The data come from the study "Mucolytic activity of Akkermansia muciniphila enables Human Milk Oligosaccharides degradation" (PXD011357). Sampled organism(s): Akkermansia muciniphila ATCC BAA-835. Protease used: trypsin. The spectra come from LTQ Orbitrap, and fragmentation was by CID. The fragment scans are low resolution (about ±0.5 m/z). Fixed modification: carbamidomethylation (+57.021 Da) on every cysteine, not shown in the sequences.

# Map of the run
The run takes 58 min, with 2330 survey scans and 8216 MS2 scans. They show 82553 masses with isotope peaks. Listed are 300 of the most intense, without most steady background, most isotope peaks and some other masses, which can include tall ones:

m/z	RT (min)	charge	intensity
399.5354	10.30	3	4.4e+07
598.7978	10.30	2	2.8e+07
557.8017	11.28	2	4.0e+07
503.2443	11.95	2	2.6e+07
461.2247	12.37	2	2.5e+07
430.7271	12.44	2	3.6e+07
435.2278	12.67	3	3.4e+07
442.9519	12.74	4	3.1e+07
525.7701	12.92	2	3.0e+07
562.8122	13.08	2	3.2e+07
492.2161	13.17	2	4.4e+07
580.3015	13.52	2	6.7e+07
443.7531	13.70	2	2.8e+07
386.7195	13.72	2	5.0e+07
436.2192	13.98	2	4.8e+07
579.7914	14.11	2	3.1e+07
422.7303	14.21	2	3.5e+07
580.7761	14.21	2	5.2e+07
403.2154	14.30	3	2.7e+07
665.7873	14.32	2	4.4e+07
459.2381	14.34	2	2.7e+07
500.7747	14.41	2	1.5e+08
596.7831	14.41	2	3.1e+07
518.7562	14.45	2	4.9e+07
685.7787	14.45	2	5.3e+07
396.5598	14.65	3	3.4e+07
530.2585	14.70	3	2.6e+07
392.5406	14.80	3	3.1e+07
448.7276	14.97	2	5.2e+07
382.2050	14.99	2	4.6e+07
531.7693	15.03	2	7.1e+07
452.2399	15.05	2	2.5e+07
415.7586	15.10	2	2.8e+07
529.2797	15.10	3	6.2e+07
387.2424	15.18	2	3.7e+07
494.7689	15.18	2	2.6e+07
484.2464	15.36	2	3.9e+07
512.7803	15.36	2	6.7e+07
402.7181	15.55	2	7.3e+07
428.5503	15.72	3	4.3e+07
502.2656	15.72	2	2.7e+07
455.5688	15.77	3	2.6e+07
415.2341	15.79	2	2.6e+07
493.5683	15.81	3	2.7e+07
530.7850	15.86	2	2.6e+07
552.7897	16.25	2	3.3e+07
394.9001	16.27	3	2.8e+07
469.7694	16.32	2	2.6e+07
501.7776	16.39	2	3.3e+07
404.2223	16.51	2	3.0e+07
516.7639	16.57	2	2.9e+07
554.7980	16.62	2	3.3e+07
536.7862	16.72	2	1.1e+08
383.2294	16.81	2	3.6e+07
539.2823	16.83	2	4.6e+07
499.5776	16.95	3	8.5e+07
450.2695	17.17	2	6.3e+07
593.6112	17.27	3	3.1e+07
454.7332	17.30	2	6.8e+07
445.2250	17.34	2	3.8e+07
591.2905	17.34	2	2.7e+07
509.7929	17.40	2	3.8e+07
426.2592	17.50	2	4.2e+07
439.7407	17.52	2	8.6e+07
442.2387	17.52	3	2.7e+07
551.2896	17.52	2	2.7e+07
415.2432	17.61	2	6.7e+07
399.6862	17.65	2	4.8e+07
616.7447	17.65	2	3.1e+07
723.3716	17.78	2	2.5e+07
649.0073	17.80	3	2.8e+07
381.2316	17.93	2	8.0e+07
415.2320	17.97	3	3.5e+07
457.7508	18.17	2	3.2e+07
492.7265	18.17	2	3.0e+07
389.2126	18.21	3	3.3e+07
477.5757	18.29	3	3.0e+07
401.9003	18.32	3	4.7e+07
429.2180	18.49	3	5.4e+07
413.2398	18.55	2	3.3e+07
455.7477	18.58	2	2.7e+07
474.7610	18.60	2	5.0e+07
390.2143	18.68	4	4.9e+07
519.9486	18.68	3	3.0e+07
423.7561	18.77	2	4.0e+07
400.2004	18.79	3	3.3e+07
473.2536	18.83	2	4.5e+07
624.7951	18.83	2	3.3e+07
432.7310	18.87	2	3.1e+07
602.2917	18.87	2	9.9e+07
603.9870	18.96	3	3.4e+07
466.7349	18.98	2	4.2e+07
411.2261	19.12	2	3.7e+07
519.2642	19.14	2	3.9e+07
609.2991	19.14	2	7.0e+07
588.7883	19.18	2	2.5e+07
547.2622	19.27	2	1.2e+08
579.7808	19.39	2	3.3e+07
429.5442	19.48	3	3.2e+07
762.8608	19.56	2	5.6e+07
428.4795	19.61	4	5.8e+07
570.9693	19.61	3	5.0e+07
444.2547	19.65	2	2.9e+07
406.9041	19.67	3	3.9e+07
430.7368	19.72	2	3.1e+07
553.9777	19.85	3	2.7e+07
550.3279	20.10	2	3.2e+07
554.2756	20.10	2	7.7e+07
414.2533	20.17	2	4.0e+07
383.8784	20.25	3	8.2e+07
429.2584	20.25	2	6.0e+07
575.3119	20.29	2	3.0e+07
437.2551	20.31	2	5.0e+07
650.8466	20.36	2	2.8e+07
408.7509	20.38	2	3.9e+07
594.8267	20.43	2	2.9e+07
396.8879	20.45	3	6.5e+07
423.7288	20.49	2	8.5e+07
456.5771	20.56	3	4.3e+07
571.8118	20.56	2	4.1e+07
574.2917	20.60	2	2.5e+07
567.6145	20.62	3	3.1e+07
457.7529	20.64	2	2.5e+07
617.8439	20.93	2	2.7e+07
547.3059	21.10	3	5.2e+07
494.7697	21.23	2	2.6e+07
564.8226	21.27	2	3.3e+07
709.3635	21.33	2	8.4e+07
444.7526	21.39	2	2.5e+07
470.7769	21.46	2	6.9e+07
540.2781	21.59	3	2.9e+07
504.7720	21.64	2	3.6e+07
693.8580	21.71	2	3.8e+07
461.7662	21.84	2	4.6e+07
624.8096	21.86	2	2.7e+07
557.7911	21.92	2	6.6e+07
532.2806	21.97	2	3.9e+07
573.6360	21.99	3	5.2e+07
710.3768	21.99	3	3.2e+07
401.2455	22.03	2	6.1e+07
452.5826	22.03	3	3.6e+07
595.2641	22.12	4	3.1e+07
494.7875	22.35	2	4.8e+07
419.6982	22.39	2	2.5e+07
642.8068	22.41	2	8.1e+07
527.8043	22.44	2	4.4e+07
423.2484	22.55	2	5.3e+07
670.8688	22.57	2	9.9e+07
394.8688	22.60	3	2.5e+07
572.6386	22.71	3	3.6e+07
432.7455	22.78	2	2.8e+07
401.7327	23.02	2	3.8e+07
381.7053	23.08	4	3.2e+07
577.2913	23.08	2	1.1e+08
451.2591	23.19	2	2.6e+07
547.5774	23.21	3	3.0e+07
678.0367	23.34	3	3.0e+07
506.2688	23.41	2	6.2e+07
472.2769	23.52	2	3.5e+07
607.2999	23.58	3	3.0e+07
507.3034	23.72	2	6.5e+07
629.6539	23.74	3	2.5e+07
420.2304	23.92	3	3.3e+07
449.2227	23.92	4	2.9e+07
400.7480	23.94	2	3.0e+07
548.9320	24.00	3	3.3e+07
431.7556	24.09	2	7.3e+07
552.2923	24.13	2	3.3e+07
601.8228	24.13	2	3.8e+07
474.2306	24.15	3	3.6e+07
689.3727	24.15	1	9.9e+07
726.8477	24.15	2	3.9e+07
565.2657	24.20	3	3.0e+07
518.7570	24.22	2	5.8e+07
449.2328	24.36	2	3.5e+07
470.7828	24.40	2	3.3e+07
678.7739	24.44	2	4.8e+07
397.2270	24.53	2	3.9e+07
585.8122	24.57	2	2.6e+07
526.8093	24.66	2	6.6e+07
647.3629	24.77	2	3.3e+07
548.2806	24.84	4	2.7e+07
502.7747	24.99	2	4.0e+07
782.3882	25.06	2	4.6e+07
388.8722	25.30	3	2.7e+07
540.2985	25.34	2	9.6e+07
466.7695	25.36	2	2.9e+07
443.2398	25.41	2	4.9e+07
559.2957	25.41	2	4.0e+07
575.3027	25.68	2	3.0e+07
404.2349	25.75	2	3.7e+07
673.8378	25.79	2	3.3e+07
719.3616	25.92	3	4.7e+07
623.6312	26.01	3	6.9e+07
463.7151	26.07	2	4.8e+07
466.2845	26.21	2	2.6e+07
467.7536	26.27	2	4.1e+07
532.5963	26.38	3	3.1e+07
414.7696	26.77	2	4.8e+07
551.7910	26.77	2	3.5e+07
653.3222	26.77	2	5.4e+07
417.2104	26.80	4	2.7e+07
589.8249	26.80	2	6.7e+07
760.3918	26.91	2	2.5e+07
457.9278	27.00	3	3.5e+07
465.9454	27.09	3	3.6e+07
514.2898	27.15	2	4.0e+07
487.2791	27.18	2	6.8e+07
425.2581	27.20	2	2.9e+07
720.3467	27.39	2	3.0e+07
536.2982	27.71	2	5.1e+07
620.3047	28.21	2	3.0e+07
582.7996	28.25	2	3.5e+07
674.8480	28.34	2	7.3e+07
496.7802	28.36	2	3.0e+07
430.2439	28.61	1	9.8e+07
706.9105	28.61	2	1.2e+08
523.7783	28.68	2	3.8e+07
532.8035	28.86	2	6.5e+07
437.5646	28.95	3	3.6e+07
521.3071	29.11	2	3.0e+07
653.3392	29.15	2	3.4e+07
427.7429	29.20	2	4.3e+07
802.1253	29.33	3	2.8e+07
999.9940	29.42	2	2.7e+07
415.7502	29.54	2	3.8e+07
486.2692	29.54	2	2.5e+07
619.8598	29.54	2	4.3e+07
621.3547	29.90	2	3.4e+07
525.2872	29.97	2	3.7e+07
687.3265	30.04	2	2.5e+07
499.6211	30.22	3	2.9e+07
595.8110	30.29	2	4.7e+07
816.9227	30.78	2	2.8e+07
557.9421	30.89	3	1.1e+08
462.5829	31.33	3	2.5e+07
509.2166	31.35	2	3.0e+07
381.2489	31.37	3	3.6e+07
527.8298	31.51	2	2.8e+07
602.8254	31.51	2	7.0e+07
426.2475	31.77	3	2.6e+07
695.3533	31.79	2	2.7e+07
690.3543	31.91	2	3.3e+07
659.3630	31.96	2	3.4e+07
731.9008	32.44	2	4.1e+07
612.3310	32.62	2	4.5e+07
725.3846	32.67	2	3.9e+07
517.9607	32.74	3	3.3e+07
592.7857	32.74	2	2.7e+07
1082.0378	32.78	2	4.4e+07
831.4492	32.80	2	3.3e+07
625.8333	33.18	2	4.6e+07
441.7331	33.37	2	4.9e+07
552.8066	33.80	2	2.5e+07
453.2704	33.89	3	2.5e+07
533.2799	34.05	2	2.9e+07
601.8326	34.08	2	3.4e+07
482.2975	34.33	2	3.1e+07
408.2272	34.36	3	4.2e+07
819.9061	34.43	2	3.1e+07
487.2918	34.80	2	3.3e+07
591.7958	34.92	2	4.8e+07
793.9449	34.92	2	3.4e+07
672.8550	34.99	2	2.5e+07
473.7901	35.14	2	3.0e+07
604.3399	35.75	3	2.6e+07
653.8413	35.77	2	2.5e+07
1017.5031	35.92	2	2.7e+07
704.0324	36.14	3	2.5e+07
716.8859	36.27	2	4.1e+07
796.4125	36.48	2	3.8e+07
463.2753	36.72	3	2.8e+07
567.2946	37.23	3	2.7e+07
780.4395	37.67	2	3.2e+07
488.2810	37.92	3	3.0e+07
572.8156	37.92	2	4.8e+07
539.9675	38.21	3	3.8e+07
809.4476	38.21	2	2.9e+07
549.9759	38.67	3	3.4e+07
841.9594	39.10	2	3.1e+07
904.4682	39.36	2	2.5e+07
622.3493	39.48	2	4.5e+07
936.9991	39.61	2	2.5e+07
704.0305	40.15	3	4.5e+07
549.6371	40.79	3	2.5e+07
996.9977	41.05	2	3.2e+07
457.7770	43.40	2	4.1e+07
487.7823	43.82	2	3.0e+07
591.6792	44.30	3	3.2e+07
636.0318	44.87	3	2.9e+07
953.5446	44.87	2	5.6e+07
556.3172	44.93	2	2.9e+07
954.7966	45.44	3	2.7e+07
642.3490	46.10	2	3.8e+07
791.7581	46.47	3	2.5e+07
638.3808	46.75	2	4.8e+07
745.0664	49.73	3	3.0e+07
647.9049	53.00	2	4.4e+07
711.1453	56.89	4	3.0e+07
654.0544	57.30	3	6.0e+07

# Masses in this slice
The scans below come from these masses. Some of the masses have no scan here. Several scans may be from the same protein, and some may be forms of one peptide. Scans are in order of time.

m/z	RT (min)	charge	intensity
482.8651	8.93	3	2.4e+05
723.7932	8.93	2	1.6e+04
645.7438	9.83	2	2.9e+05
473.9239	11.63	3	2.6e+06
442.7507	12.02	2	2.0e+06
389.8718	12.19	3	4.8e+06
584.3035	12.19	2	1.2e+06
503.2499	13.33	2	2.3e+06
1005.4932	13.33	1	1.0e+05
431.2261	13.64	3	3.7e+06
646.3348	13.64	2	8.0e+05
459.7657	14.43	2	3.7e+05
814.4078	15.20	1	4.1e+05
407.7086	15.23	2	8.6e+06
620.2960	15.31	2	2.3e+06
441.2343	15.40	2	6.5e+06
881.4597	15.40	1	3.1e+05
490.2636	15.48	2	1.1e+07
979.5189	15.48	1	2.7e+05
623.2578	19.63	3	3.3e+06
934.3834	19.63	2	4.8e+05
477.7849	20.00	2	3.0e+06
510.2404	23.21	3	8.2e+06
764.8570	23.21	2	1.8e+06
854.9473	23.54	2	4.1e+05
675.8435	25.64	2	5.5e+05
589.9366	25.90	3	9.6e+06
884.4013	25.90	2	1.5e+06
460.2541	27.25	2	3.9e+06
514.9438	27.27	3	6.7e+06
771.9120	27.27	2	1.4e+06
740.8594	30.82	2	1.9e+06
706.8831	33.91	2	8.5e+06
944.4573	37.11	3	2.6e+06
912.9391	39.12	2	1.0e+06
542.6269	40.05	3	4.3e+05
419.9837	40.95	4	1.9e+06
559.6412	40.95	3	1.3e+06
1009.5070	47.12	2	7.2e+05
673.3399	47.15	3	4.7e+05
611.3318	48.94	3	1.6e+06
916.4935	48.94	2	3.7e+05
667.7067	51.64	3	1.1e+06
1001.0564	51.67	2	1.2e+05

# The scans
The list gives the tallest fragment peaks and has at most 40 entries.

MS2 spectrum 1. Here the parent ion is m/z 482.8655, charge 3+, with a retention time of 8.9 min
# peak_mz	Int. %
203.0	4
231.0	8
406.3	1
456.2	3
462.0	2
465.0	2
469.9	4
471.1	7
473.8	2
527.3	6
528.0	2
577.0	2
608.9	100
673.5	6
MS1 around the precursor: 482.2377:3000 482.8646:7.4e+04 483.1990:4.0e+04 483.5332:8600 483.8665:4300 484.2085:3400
Match: TEYDM[Oxidation]SEDERR, 90%
Peaks accounted for:
| m/z | ion |
|---|---|
| 469.9 | y7++ |
| 527.3 | y8++ |
| 608.9 | y9++ |
| 673.5 | y10++ |
| 231.0 | b2 |
| 203.0 | a2 |

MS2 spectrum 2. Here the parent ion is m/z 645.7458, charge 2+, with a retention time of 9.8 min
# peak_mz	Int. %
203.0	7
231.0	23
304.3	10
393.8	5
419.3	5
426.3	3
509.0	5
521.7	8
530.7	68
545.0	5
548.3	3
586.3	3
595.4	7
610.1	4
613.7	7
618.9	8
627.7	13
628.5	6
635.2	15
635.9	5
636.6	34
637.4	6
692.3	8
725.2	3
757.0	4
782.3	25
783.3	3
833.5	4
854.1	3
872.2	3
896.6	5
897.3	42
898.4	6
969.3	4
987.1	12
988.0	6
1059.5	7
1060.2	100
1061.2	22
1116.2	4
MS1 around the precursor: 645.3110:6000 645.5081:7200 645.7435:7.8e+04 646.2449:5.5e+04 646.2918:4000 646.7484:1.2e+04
Compared with scan 1, this peptide measures about 156.10 Da lighter. Recurring here: scan 1's b2. Moved by the same mass, divided by the ion's charge: scan 1's y9++ to 530.7 (y8++ here), y10++ to 595.4 (y9++ here).
Match: TEYDM[Oxidation]SEDER, 99%
Peaks accounted for:
| m/z | ion |
|---|---|
| 304.3 | y2 |
| 419.3 | y3 |
| 548.3 | y4 |
| 635.2 | y5 |
| 782.3 | y6 |
| 897.3 | y7 |
| 1060.2 | y8 |
| 530.7 | y8++ |
| 595.4 | y9++ |
| 231.0 | b2 |
| 509.0 | b4 |
| 872.2 | b7 |
| 987.1 | b8 |
| 1116.2 | b9 |
| 521.7 | y8-H2O++ |
| 725.2 | b6-H2O |
| 969.3 | b8-H2O |
| 203.0 | a2 |
| 636.6 | p-H2O++ |
| 783.3 | y6 iso1 |
| 898.4 | y7 iso1 |
| 988.0 | b8 iso1 |
| 1061.2 | y8 iso1 |

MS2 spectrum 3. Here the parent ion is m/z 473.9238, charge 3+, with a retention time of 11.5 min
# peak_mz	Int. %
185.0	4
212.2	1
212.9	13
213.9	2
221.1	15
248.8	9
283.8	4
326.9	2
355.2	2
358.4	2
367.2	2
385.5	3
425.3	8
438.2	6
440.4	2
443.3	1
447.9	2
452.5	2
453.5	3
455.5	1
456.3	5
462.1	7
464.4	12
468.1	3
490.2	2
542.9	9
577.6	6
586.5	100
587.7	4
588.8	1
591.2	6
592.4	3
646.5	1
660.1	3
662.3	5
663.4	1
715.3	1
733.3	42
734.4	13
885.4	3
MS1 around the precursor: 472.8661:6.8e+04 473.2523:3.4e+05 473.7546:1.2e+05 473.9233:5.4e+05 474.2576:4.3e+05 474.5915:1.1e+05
Match: TFSAKPQEVERK, 75%
Peaks accounted for:
| m/z | ion |
|---|---|
| 660.1 | y5 |
| 885.4 | y7 |
| 542.9 | y9++ |
| 586.5 | y10++ |
| 248.8 | b2 |
| 221.1 | a2 |

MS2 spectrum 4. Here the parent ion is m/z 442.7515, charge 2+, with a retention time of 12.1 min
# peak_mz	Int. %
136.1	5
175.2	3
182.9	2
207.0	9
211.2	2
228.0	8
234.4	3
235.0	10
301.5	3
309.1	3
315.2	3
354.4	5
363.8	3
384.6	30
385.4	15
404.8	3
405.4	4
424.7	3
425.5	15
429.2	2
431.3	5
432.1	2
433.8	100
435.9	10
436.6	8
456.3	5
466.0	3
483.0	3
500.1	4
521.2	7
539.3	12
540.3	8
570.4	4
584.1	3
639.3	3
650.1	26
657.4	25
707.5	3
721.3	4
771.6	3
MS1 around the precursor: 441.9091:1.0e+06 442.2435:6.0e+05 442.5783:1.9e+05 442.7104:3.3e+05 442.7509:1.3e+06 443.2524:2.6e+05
Match: LNSNAPIR, 99%
Peaks accounted for:
| m/z | ion |
|---|---|
| 175.2 | y1 |
| 456.3 | y4 |
| 570.4 | y5 |
| 657.4 | y6 |
| 771.6 | y7 |
| 228.0 | b2 |
| 315.2 | b3 |
| 429.2 | b4 |
| 211.2 | b2-NH3 |
| 433.8 | p-H2O++ |

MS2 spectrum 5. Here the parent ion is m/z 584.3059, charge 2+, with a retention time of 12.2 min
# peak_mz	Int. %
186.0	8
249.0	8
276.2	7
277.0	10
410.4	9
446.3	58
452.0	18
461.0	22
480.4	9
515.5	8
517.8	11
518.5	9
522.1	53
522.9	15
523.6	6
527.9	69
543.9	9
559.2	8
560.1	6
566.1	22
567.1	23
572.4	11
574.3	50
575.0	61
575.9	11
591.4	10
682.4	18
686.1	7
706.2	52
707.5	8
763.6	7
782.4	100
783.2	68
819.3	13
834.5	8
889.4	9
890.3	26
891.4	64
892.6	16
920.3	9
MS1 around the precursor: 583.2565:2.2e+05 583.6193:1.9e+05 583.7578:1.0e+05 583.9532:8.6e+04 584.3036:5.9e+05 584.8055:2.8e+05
Match: LYGKDSVTER, 98%
Peaks accounted for:
| m/z | ion |
|---|---|
| 591.4 | y5 |
| 706.2 | y6 |
| 834.5 | y7 |
| 891.4 | y8 |
| 446.3 | y8++ |
| 527.9 | y9++ |
| 277.0 | b2 |
| 763.6 | b7 |
| 559.2 | b5-H2O |
| 249.0 | a2 |
| 575.0 | p-H2O++ |
| 892.6 | y8 iso1 |

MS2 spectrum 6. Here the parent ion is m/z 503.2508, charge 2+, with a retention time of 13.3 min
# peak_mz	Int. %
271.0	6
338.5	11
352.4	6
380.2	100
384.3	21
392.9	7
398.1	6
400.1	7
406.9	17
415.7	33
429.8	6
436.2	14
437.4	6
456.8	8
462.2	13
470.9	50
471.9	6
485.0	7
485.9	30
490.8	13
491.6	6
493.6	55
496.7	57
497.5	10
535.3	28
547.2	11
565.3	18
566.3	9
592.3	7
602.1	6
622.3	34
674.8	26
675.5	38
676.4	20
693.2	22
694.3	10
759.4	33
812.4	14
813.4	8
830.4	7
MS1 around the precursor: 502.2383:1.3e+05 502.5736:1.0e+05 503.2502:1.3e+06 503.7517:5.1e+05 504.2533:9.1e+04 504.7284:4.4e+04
Match: FVHCSLSR, 99%
Peaks accounted for:
| m/z | ion |
|---|---|
| 462.2 | y4 |
| 622.3 | y5 |
| 759.4 | y6 |
| 380.2 | y6++ |
| 429.8 | y7++ |
| 384.3 | b3 |

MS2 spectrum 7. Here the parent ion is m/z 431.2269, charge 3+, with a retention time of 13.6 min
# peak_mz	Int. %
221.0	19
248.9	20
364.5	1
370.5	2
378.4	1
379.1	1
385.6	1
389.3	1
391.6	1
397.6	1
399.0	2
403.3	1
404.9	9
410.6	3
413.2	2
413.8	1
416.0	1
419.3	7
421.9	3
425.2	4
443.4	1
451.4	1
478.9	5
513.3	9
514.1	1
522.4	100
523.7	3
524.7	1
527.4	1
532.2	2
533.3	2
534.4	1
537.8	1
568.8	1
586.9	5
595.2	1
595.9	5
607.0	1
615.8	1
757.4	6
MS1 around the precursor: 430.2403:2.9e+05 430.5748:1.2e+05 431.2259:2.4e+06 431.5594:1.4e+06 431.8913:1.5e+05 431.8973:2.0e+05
Match: TFSAKPQEVER, 99%
Peaks accounted for:
| m/z | ion |
|---|---|
| 757.4 | y6 |
| 478.9 | y8++ |
| 522.4 | y9++ |
| 595.9 | y10++ |
| 248.9 | b2 |
| 513.3 | y9-H2O++ |
| 586.9 | y10-H2O++ |
| 221.0 | a2 |
| 425.2 | p-H2O+++ |

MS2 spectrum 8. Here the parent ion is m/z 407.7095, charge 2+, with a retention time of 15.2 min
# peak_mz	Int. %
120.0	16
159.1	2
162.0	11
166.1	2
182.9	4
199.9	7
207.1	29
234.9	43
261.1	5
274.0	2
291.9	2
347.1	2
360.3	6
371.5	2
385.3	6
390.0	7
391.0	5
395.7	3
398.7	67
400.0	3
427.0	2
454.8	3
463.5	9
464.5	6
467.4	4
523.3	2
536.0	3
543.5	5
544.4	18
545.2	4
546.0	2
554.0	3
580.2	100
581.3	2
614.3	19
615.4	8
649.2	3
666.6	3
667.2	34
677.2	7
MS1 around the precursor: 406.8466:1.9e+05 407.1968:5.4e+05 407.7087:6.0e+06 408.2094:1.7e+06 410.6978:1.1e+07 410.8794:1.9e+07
Match: FSGYVGGK, 99%
Peaks accounted for:
| m/z | ion |
|---|---|
| 261.1 | y3 |
| 360.3 | y4 |
| 523.3 | y5 |
| 580.2 | y6 |
| 667.2 | y7 |
| 234.9 | b2 |
| 291.9 | b3 |
| 649.2 | y7-H2O |
| 274.0 | b3-H2O |
| 536.0 | b5-H2O |
| 207.1 | a2 |
| 398.7 | p-H2O++ |
| 581.3 | y6 iso1 |

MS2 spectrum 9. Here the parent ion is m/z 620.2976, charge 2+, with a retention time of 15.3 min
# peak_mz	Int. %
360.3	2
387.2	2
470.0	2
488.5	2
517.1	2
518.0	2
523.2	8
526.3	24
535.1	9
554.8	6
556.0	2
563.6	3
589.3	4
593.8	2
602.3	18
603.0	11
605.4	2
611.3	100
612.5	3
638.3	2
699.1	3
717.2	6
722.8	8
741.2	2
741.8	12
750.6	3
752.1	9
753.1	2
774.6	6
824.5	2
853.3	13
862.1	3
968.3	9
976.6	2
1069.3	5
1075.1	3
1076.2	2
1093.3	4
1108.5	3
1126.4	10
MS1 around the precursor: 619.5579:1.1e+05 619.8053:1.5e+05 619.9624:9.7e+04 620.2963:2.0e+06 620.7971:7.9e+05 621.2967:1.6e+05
Match: IGTDTNDYNVK, 99%
Peaks accounted for:
| m/z | ion |
|---|---|
| 523.2 | y4 |
| 638.3 | y5 |
| 752.1 | y6 |
| 853.3 | y7 |
| 968.3 | y8 |
| 1069.3 | y9 |
| 535.1 | y9++ |
| 1126.4 | y10 |
| 563.6 | y10++ |
| 602.3 | b6 |
| 717.2 | b7 |
| 1093.3 | b10 |
| 526.3 | y9-H2O++ |
| 1108.5 | y10-H2O |
| 470.0 | b5-H2O |
| 699.1 | b7-H2O |
| 862.1 | b8-H2O |
| 611.3 | p-H2O++ |
| 753.1 | y6 iso1 |

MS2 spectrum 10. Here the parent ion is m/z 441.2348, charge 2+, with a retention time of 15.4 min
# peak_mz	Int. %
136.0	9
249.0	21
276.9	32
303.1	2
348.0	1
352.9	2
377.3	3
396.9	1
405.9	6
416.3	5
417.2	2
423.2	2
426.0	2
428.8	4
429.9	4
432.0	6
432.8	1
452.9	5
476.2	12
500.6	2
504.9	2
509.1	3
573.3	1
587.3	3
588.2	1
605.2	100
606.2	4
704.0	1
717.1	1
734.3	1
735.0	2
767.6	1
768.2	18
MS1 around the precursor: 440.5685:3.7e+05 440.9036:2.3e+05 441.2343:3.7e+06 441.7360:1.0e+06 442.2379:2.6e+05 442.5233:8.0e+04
Match: LYEVTEK, 99%
Peaks accounted for:
| m/z | ion |
|---|---|
| 377.3 | y3 |
| 476.2 | y4 |
| 605.2 | y5 |
| 303.1 | y5++ |
| 768.2 | y6 |
| 276.9 | b2 |
| 405.9 | b3 |
| 735.0 | b6 |
| 587.3 | y5-H2O |
| 249.0 | a2 |
| 432.0 | p-H2O++ |
| 136.0 | immonium Y |

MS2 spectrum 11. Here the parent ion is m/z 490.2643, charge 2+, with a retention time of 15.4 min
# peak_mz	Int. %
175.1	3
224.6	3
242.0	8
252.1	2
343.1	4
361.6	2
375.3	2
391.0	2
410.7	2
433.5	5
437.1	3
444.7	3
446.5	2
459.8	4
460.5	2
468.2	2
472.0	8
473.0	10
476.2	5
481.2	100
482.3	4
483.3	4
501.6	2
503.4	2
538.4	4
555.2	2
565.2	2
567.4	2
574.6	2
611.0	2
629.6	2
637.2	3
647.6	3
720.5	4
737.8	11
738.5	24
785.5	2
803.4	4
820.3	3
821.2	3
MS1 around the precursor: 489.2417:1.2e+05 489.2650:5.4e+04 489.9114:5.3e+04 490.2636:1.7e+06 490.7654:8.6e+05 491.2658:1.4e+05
Match: IQTVEYAR, 99%
Peaks accounted for:
| m/z | ion |
|---|---|
| 175.1 | y1 |
| 538.4 | y4 |
| 637.2 | y5 |
| 738.5 | y6 |
| 242.0 | b2 |
| 343.1 | b3 |
| 481.2 | p-H2O++ |

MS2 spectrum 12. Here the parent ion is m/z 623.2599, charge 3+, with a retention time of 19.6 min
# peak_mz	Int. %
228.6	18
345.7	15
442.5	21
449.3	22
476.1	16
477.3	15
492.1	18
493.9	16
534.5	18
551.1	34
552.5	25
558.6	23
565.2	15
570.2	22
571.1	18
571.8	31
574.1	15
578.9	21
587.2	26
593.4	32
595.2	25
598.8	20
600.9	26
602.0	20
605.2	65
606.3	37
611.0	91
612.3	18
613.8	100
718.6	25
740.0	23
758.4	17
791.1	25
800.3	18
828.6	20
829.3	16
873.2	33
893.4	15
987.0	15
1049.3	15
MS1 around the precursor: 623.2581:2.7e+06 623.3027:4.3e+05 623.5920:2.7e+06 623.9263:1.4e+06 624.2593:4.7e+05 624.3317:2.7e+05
Match: HICGMDDANSTEFDQK, 90%
Peaks accounted for:
| m/z | ion |
|---|---|
| 829.3 | b7 |
| 551.1 | b10++ |
| 740.0 | b13++ |

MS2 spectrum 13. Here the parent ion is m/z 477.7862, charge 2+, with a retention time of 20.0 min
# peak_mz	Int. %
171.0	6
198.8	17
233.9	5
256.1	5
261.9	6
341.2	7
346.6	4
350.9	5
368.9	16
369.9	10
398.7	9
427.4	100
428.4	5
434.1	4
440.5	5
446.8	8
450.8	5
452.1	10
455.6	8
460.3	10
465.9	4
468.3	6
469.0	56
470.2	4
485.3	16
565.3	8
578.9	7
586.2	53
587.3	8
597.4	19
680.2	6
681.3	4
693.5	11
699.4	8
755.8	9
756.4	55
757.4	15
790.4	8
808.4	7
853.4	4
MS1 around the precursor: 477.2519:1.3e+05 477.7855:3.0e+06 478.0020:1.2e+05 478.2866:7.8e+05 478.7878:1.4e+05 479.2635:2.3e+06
Match: TPGLTPLQK, 99%
Peaks accounted for:
| m/z | ion |
|---|---|
| 485.3 | y4 |
| 586.2 | y5 |
| 699.4 | y6 |
| 756.4 | y7 |
| 853.4 | y8 |
| 427.4 | y8++ |
| 198.8 | b2 |
| 256.1 | b3 |
| 368.9 | b4 |
| 680.2 | b7 |
| 808.4 | b8 |
| 468.3 | y4-NH3 |
| 452.1 | b5-H2O |
| 790.4 | b8-H2O |
| 171.0 | a2 |
| 469.0 | p-H2O++ |
| 587.3 | y5 iso1 |
| 757.4 | y7 iso1 |

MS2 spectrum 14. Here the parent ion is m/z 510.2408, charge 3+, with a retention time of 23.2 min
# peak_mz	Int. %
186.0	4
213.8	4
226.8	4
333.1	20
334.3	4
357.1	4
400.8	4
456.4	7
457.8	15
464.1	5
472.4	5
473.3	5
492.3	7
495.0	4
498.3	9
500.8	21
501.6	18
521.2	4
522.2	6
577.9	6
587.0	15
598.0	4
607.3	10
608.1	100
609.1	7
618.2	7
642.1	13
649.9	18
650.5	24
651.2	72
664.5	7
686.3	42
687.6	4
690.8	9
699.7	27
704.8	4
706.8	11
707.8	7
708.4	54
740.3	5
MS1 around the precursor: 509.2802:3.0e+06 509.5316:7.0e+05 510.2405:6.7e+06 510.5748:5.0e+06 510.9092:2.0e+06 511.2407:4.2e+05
Match: INEEELHSLECR, 99%
Peaks accounted for:
| m/z | ion |
|---|---|
| 464.1 | y3 |
| 664.5 | y5 |
| 457.8 | y7++ |
| 522.2 | y8++ |
| 587.0 | y9++ |
| 651.2 | y10++ |
| 708.4 | y11++ |
| 357.1 | b3 |
| 598.0 | b10++ |

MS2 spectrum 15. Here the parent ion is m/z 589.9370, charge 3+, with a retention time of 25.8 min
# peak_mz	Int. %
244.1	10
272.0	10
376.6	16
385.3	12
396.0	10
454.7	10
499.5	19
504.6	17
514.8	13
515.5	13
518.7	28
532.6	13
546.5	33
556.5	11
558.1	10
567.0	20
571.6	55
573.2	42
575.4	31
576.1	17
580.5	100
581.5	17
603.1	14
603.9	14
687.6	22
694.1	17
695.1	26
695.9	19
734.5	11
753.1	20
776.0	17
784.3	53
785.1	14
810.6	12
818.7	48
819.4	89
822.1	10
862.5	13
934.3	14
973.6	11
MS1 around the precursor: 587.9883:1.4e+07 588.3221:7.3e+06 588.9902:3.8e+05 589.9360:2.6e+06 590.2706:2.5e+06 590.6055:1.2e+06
Match: SIYESFTHAGAENDAR, 85%
Peaks accounted for:
| m/z | ion |
|---|---|
| 784.3 | y14++ |
| 518.7 | b9++ |

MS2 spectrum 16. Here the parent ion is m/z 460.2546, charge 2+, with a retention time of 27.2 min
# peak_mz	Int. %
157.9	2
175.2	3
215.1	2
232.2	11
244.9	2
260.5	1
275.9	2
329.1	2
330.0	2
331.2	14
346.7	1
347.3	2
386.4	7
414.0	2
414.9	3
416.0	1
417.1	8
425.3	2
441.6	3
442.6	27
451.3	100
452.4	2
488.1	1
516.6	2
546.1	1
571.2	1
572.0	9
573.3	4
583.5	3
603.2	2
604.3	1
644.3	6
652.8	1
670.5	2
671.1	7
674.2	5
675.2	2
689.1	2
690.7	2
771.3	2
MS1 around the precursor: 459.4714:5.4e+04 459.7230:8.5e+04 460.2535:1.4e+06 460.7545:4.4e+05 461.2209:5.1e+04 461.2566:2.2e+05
Match: QFALEVGR, 80%
Peaks accounted for:
| m/z | ion |
|---|---|
| 175.2 | y1 |
| 232.2 | y2 |
| 331.2 | y3 |
| 573.3 | y5 |
| 644.3 | y6 |
| 329.1 | b3-H2O |
| 451.3 | p-H2O++ |

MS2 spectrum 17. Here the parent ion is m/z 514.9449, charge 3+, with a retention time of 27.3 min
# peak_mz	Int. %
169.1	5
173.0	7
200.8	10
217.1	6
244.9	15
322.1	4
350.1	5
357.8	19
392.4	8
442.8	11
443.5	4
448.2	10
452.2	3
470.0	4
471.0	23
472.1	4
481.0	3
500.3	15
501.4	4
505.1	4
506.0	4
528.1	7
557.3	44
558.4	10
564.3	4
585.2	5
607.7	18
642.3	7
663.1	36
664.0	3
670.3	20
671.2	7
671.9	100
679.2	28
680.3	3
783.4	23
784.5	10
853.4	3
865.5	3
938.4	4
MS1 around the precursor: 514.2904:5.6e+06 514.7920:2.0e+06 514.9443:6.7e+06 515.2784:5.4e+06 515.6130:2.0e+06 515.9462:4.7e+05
Match: TVQYIPHVTDEIK, 90%
Peaks accounted for:
| m/z | ion |
|---|---|
| 607.7 | y10++ |
| 671.9 | y11++ |
| 448.2 | y11+++ |
| 642.3 | b11++ |
| 663.1 | y11-H2O++ |
| 173.0 | a2 |

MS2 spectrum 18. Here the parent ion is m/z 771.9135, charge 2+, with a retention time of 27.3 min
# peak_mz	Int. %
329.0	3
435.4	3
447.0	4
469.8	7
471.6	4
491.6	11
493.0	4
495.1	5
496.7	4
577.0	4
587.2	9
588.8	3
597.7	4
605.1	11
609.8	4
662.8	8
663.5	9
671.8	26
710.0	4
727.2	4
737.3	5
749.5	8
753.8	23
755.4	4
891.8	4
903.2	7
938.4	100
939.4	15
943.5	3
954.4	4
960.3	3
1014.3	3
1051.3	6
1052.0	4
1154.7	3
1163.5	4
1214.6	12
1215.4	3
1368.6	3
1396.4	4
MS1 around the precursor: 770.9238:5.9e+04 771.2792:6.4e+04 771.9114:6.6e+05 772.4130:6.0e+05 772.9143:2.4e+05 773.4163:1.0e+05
Match: TVQYIPHVTDEIK, 99%
Peaks accounted for:
| m/z | ion |
|---|---|
| 938.4 | y8 |
| 1051.3 | y9 |
| 1214.6 | y10 |
| 671.8 | y11++ |
| 329.0 | b3 |
| 1154.7 | b10 |
| 1368.6 | a12 |
| 587.2 | b5-H2O or y5-H2O |
| 605.1 | y5 or b5 |
| 939.4 | y8 iso1 |
| 1215.4 | y10 iso1 |

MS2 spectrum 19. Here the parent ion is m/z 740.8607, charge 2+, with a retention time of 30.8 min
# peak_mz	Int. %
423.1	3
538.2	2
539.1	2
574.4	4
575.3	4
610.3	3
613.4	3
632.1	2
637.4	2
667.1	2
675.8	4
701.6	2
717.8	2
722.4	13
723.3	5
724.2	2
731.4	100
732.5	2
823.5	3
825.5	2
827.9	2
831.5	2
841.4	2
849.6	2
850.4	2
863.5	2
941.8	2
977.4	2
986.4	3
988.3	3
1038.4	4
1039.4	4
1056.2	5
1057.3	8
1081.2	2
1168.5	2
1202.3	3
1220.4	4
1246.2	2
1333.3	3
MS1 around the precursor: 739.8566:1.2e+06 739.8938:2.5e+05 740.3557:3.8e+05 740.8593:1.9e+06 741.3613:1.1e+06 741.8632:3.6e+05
Match: VNVSSMLDGPGNYK, 90%
Peaks accounted for:
| m/z | ion |
|---|---|
| 863.5 | y8 |
| 1168.5 | y11 |
| 731.4 | b7 |
| 977.4 | y9-NH3 |
| 1039.4 | b11-H2O |

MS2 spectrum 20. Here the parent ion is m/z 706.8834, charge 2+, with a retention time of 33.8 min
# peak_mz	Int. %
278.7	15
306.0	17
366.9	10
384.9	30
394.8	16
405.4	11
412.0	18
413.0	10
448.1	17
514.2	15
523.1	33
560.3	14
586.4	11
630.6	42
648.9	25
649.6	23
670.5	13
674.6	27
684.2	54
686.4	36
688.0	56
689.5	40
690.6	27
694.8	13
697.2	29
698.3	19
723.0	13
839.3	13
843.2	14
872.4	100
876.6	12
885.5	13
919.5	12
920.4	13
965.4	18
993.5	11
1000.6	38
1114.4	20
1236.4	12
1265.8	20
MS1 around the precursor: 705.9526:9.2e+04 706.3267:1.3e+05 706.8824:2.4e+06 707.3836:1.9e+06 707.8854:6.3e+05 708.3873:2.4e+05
Match: EIGIQPDVIICR, 90%
Peaks accounted for:
| m/z | ion |
|---|---|
| 448.1 | y3 |
| 872.4 | y7 |
| 1000.6 | y8 |
| 965.4 | b9 |
| 523.1 | b5-H2O |

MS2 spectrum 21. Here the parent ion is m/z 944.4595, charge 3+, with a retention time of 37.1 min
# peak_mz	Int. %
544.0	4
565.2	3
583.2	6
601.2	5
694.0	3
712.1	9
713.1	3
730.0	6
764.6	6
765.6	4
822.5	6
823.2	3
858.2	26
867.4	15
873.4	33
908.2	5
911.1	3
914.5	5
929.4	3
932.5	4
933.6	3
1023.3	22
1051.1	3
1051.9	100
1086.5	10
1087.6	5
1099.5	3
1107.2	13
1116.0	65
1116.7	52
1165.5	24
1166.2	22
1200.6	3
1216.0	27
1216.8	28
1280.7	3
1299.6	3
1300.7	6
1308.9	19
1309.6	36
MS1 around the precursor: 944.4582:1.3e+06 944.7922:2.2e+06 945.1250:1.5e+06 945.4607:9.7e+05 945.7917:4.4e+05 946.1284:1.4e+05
Match: TLGETVEGCGIADETVIHPLENAYSR, 90%
Peaks accounted for:
| m/z | ion |
|---|---|
| 1086.5 | y9 |
| 822.5 | y14++ |
| 858.2 | y15++ |
| 914.5 | y16++ |
| 1023.3 | y18++ |
| 1051.9 | y19++ |
| 1116.0 | y20++ |
| 1165.5 | y21++ |
| 1216.0 | y22++ |
| 1308.9 | y24++ |
| 601.2 | b6 |
| 873.4 | b17++ |
| 583.2 | b6-H2O |
| 712.1 | b7-H2O |
| 929.4 | b9-H2O |
| 1099.5 | b11-H2O |
| 1107.2 | y20-H2O++ or y20-NH3++ |
| 713.1 | b7-H2O iso1 |
| 1087.6 | y9 iso1 |

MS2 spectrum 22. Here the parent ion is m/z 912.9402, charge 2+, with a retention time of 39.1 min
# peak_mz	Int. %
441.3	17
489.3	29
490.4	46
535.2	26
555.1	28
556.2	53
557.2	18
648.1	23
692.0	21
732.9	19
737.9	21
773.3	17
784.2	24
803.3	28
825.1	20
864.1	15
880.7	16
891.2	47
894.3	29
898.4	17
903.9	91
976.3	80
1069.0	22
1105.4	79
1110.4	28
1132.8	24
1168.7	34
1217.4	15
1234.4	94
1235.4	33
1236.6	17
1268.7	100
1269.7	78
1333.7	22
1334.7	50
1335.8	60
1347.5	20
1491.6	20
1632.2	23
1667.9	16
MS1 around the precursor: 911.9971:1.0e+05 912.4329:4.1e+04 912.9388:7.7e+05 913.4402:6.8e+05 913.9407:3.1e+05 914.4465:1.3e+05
Match: none found

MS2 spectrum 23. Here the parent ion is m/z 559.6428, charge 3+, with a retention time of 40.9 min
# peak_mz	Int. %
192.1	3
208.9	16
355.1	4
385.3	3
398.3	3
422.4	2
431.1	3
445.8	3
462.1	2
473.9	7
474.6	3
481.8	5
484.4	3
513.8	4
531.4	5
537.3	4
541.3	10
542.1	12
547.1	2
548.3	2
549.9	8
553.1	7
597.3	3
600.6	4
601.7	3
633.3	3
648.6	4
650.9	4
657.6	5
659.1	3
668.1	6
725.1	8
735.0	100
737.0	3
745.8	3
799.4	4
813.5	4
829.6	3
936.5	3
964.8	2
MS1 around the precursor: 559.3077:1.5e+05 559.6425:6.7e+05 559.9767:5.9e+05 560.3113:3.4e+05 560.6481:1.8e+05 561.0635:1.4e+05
Match: AHPLFSGLVSAALEHK, 90%
Peaks accounted for:
| m/z | ion |
|---|---|
| 597.3 | y5 |
| 735.0 | y14++ |
| 208.9 | b2 |
| 541.3 | b11++ |
| 548.3 | b5-H2O |

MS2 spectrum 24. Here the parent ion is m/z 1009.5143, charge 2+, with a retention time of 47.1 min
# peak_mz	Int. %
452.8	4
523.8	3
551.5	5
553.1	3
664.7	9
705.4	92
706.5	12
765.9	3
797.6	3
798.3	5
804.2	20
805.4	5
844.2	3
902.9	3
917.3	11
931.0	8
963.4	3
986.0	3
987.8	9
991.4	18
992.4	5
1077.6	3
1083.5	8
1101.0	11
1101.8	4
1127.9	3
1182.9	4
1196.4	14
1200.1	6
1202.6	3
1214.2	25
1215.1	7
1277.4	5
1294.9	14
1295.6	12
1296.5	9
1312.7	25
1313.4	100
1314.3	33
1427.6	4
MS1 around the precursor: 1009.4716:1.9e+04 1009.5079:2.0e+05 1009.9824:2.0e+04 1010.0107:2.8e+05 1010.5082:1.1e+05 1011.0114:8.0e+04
Match: GAEAMIGSVDGILVPGGFGDR, 90%
Peaks accounted for:
| m/z | ion |
|---|---|
| 705.4 | y7 |
| 804.2 | y8 |
| 917.3 | y9 |
| 1202.6 | y12 |
| 1214.2 | b13 |
| 1313.4 | b14 |
| 1427.6 | y15-H2O |
| 798.3 | b9-H2O |
| 1083.5 | b12-H2O |
| 1196.4 | b13-H2O |
| 1295.6 | b14-H2O |
| 706.5 | y7 iso1 |
| 805.4 | y8 iso1 |
| 1215.1 | b13 iso1 |
| 1296.5 | b14-H2O iso1 |
| 1314.3 | b14 iso1 |

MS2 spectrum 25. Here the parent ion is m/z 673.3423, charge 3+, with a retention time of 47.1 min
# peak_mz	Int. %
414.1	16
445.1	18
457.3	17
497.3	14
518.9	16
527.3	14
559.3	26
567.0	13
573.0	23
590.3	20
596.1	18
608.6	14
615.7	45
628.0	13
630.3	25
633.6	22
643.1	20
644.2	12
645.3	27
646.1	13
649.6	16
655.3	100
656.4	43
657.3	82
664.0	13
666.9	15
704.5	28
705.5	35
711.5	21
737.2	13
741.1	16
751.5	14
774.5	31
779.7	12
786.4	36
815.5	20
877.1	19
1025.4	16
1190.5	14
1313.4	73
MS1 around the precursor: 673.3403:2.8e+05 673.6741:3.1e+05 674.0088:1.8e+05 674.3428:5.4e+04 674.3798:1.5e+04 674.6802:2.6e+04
Match: GAEAMIGSVDGILVPGGFGDR, 90%
Peaks accounted for:
| m/z | ion |
|---|---|
| 779.7 | y16++ |
| 573.0 | b6 |
| 630.3 | b7 |
| 1313.4 | b14 |
| 657.3 | b14++ |
| 590.3 | y6-H2O |
| 457.3 | b10-H2O++ |
| 705.5 | y7 or b15++ |

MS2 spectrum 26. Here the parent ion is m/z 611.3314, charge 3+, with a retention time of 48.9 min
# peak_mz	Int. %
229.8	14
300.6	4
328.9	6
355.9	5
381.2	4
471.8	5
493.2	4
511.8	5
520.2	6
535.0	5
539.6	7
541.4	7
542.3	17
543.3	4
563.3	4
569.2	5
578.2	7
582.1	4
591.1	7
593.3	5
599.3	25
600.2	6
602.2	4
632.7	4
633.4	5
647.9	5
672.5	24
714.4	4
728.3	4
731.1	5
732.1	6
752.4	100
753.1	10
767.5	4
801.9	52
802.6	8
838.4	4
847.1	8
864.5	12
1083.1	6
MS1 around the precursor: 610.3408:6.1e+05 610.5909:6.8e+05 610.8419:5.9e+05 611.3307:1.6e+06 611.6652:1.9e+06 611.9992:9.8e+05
Match: DNVCFIHVTLLPYIK, 99%
Peaks accounted for:
| m/z | ion |
|---|---|
| 520.2 | y4 |
| 542.3 | y9++ |
| 599.3 | y10++ |
| 672.5 | y11++ |
| 752.4 | y12++ |
| 801.9 | y13++ |
| 229.8 | b2 |
| 328.9 | b3 |
| 493.2 | b8++ |
| 728.3 | y6-H2O |
| 731.1 | b6-H2O |
| 732.1 | b6-NH3 |

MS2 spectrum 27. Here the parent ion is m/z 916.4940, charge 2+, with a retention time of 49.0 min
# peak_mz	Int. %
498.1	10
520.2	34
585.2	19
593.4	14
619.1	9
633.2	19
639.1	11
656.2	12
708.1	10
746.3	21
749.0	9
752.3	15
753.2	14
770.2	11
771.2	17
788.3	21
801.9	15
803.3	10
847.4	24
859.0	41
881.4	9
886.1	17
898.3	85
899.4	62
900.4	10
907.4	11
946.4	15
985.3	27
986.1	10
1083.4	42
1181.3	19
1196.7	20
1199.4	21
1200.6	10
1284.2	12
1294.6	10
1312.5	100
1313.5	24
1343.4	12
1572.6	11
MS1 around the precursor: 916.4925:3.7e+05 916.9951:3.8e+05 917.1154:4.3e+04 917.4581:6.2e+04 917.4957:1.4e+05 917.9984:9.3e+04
The same neutral mass as scan 26, at another charge and at about the same time. The peaks in common include scan 26's y4, y12++ and y13++.
Match: DNVCFIHVTLLPYIK, 99%
Peaks accounted for:
| m/z | ion |
|---|---|
| 520.2 | y4 |
| 633.2 | y5 |
| 746.3 | y6 |
| 847.4 | y7 |
| 946.4 | y8 |
| 1083.4 | y9 |
| 1196.7 | y10 |
| 752.3 | y12++ |
| 801.9 | y13++ |
| 859.0 | y14++ |
| 886.1 | b7 |
| 985.3 | b8 |
| 1199.4 | b10 |
| 1312.5 | b11 |
| 1572.6 | b13 |
| 619.1 | b5-NH3 |
| 1181.3 | b10-H2O |
| 1294.6 | b11-H2O |
| 907.4 | p-H2O++ |
| 986.1 | b8 iso1 |
| 1200.6 | b10 iso1 |
| 1313.5 | b11 iso1 |

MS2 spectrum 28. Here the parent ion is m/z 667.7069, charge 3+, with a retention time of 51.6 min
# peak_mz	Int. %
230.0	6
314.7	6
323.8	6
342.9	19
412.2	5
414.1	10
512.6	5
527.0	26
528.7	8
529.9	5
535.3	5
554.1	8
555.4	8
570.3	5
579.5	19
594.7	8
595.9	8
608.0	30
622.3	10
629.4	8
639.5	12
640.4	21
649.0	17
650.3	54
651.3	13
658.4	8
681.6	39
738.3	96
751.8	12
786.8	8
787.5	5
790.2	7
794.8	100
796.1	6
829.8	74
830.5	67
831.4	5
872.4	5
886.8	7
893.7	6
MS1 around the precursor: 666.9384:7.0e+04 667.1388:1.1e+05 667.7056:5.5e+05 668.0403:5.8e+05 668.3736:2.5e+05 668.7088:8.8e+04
Match: DGGLAILFGNLAEEGAVVKK, 90%
Peaks accounted for:
| m/z | ion |
|---|---|
| 579.5 | y11++ |
| 608.0 | y12++ |
| 681.6 | y13++ |
| 738.3 | y14++ |
| 794.8 | y15++ |
| 829.8 | y16++ |
| 629.4 | y19+++ |
| 230.0 | b3 |
| 342.9 | b4 |
| 414.1 | b5 |
| 527.0 | b6 |
| 640.4 | b7 |
| 787.5 | b8 |
| 570.3 | y11-H2O++ |
| 622.3 | b7-H2O |

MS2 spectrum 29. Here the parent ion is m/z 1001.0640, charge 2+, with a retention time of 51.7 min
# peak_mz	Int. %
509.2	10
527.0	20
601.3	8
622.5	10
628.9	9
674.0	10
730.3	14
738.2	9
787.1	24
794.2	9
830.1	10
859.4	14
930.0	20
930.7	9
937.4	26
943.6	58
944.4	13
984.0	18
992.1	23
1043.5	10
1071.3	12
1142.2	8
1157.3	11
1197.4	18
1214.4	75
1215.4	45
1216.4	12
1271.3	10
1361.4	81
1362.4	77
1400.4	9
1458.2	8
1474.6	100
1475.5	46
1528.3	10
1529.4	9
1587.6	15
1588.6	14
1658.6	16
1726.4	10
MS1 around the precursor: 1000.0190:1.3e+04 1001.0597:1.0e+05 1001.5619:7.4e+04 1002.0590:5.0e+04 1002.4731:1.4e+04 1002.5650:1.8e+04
Same neutral mass as scan 28, in a different charge state and at about the same time. The peaks in common include that scan's b6, b8 and y16++.
Match: DGGLAILFGNLAEEGAVVKK, 90%
Peaks accounted for:
| m/z | ion |
|---|---|
| 601.3 | y6 |
| 730.3 | y7 |
| 859.4 | y8 |
| 1043.5 | y10 |
| 1157.3 | y11 |
| 1214.4 | y12 |
| 1361.4 | y13 |
| 1474.6 | y14 |
| 1587.6 | y15 |
| 794.2 | y15++ |
| 1658.6 | y16 |
| 830.1 | y16++ |
| 943.6 | y19++ |
| 527.0 | b6 |
| 787.1 | b8 |
| 1071.3 | b11 |
| 1142.2 | b12 |
| 1271.3 | b13 |
| 1400.4 | b14 |
| 1528.3 | b16 |
| 1726.4 | b18 |
| 1197.4 | y12-NH3 |
| 509.2 | b6-H2O |
| 992.1 | p-H2O++ |
| 1215.4 | y12 iso1 |
| 1362.4 | y13 iso1 |
| 1475.5 | y14 iso1 |
| 1529.4 | b16 iso1 |
| 1588.6 | y15 iso1 |

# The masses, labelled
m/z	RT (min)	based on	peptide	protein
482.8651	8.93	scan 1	TEYDM[Oxidation]SEDERR	pyrG
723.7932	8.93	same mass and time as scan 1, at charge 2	TEYDM[Oxidation]SEDERR	pyrG
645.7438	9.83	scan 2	TEYDM[Oxidation]SEDER	pyrG
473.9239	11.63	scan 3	TFSAKPQEVERK (uncertain)	rplM, if the peptide is right
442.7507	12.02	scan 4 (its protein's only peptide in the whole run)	LNSNAPIR	Uncharacterized protein (B2UMB6) (rests on one peptide)
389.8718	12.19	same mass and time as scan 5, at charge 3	LYGKDSVTER	pyrG
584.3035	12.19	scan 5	LYGKDSVTER	pyrG
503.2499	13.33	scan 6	FVHCSLSR	pyrG
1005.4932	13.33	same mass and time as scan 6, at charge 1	FVHCSLSR	pyrG
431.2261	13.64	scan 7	TFSAKPQEVER	rplM
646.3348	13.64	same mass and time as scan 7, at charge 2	TFSAKPQEVER	rplM
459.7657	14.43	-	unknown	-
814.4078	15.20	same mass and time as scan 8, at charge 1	FSGYVGGK	rplM
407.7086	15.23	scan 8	FSGYVGGK	rplM
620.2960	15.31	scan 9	IGTDTNDYNVK	infC
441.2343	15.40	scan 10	LYEVTEK	pyrG
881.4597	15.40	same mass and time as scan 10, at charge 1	LYEVTEK	pyrG
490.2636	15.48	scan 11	IQTVEYAR	pyrG
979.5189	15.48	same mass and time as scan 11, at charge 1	IQTVEYAR	pyrG
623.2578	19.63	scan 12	HICGMDDANSTEFDQK	pyrG
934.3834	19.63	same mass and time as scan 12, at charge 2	HICGMDDANSTEFDQK	pyrG
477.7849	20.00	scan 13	TPGLTPLQK	Glycosyl hydrolase family 98 putative carbohydrate-binding module domain-containing protein (B2UL84)
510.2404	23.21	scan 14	INEEELHSLECR	ilvD
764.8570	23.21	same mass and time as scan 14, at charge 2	INEEELHSLECR	ilvD
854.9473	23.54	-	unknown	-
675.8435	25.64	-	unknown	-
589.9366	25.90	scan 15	SIYESFTHAGAENDAR	pyrG
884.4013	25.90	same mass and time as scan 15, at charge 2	SIYESFTHAGAENDAR	pyrG
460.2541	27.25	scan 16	QFALEVGR (uncertain)	pyrG, if the peptide is right
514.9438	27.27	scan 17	TVQYIPHVTDEIK	pyrG
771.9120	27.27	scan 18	TVQYIPHVTDEIK	pyrG
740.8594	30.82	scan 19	VNVSSMLDGPGNYK	Glycosyl hydrolase family 98 putative carbohydrate-binding module domain-containing protein (B2UL84)
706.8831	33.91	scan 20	EIGIQPDVIICR	pyrG
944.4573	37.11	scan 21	TLGETVEGCGIADETVIHPLENAYSR	ilvD
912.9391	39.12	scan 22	unknown	-
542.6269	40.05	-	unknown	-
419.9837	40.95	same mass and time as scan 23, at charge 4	AHPLFSGLVSAALEHK	pyrG
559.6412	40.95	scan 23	AHPLFSGLVSAALEHK	pyrG
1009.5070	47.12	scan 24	GAEAMIGSVDGILVPGGFGDR	pyrG
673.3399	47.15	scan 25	GAEAMIGSVDGILVPGGFGDR	pyrG
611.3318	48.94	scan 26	DNVCFIHVTLLPYIK	pyrG
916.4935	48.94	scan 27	DNVCFIHVTLLPYIK	pyrG
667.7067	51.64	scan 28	DGGLAILFGNLAEEGAVVKK	ilvD
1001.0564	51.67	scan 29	DGGLAILFGNLAEEGAVVKK	ilvD

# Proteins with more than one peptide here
- Scans 1, 2, 5, 6, 10, 11, 12, 15, 17, 18, 20, 23, 24, 25, 26 and 27: 13 peptides of CTP synthase (pyrG, B2ULX0). These scans cover residues 77-84, 110-122, 125-131, 167-181, 200-222, 308-323, 338-358, 364-371, 394-409, 449-458 and 517-532 of its 535 residues. Scan 16 may belong here too.
- Scans 7 and 8: 2 peptides of Large ribosomal subunit protein uL13 (rplM, B2URH4). These scans cover residues 3-13 and 77-84 of its 142 residues. Scan 3 may belong here too.
- Scans 13 and 19: 2 peptides of Glycosyl hydrolase family 98 putative carbohydrate-binding module domain-containing protein (Amuc_0026, B2UL84). These scans cover residues 239-247 and 319-332 of its 405 residues.
- Scans 14, 21, 28 and 29: 3 peptides of Dihydroxy-acid dehydratase (ilvD, B2UR52). These scans cover residues 173-184 and 347-392 of its 558 residues.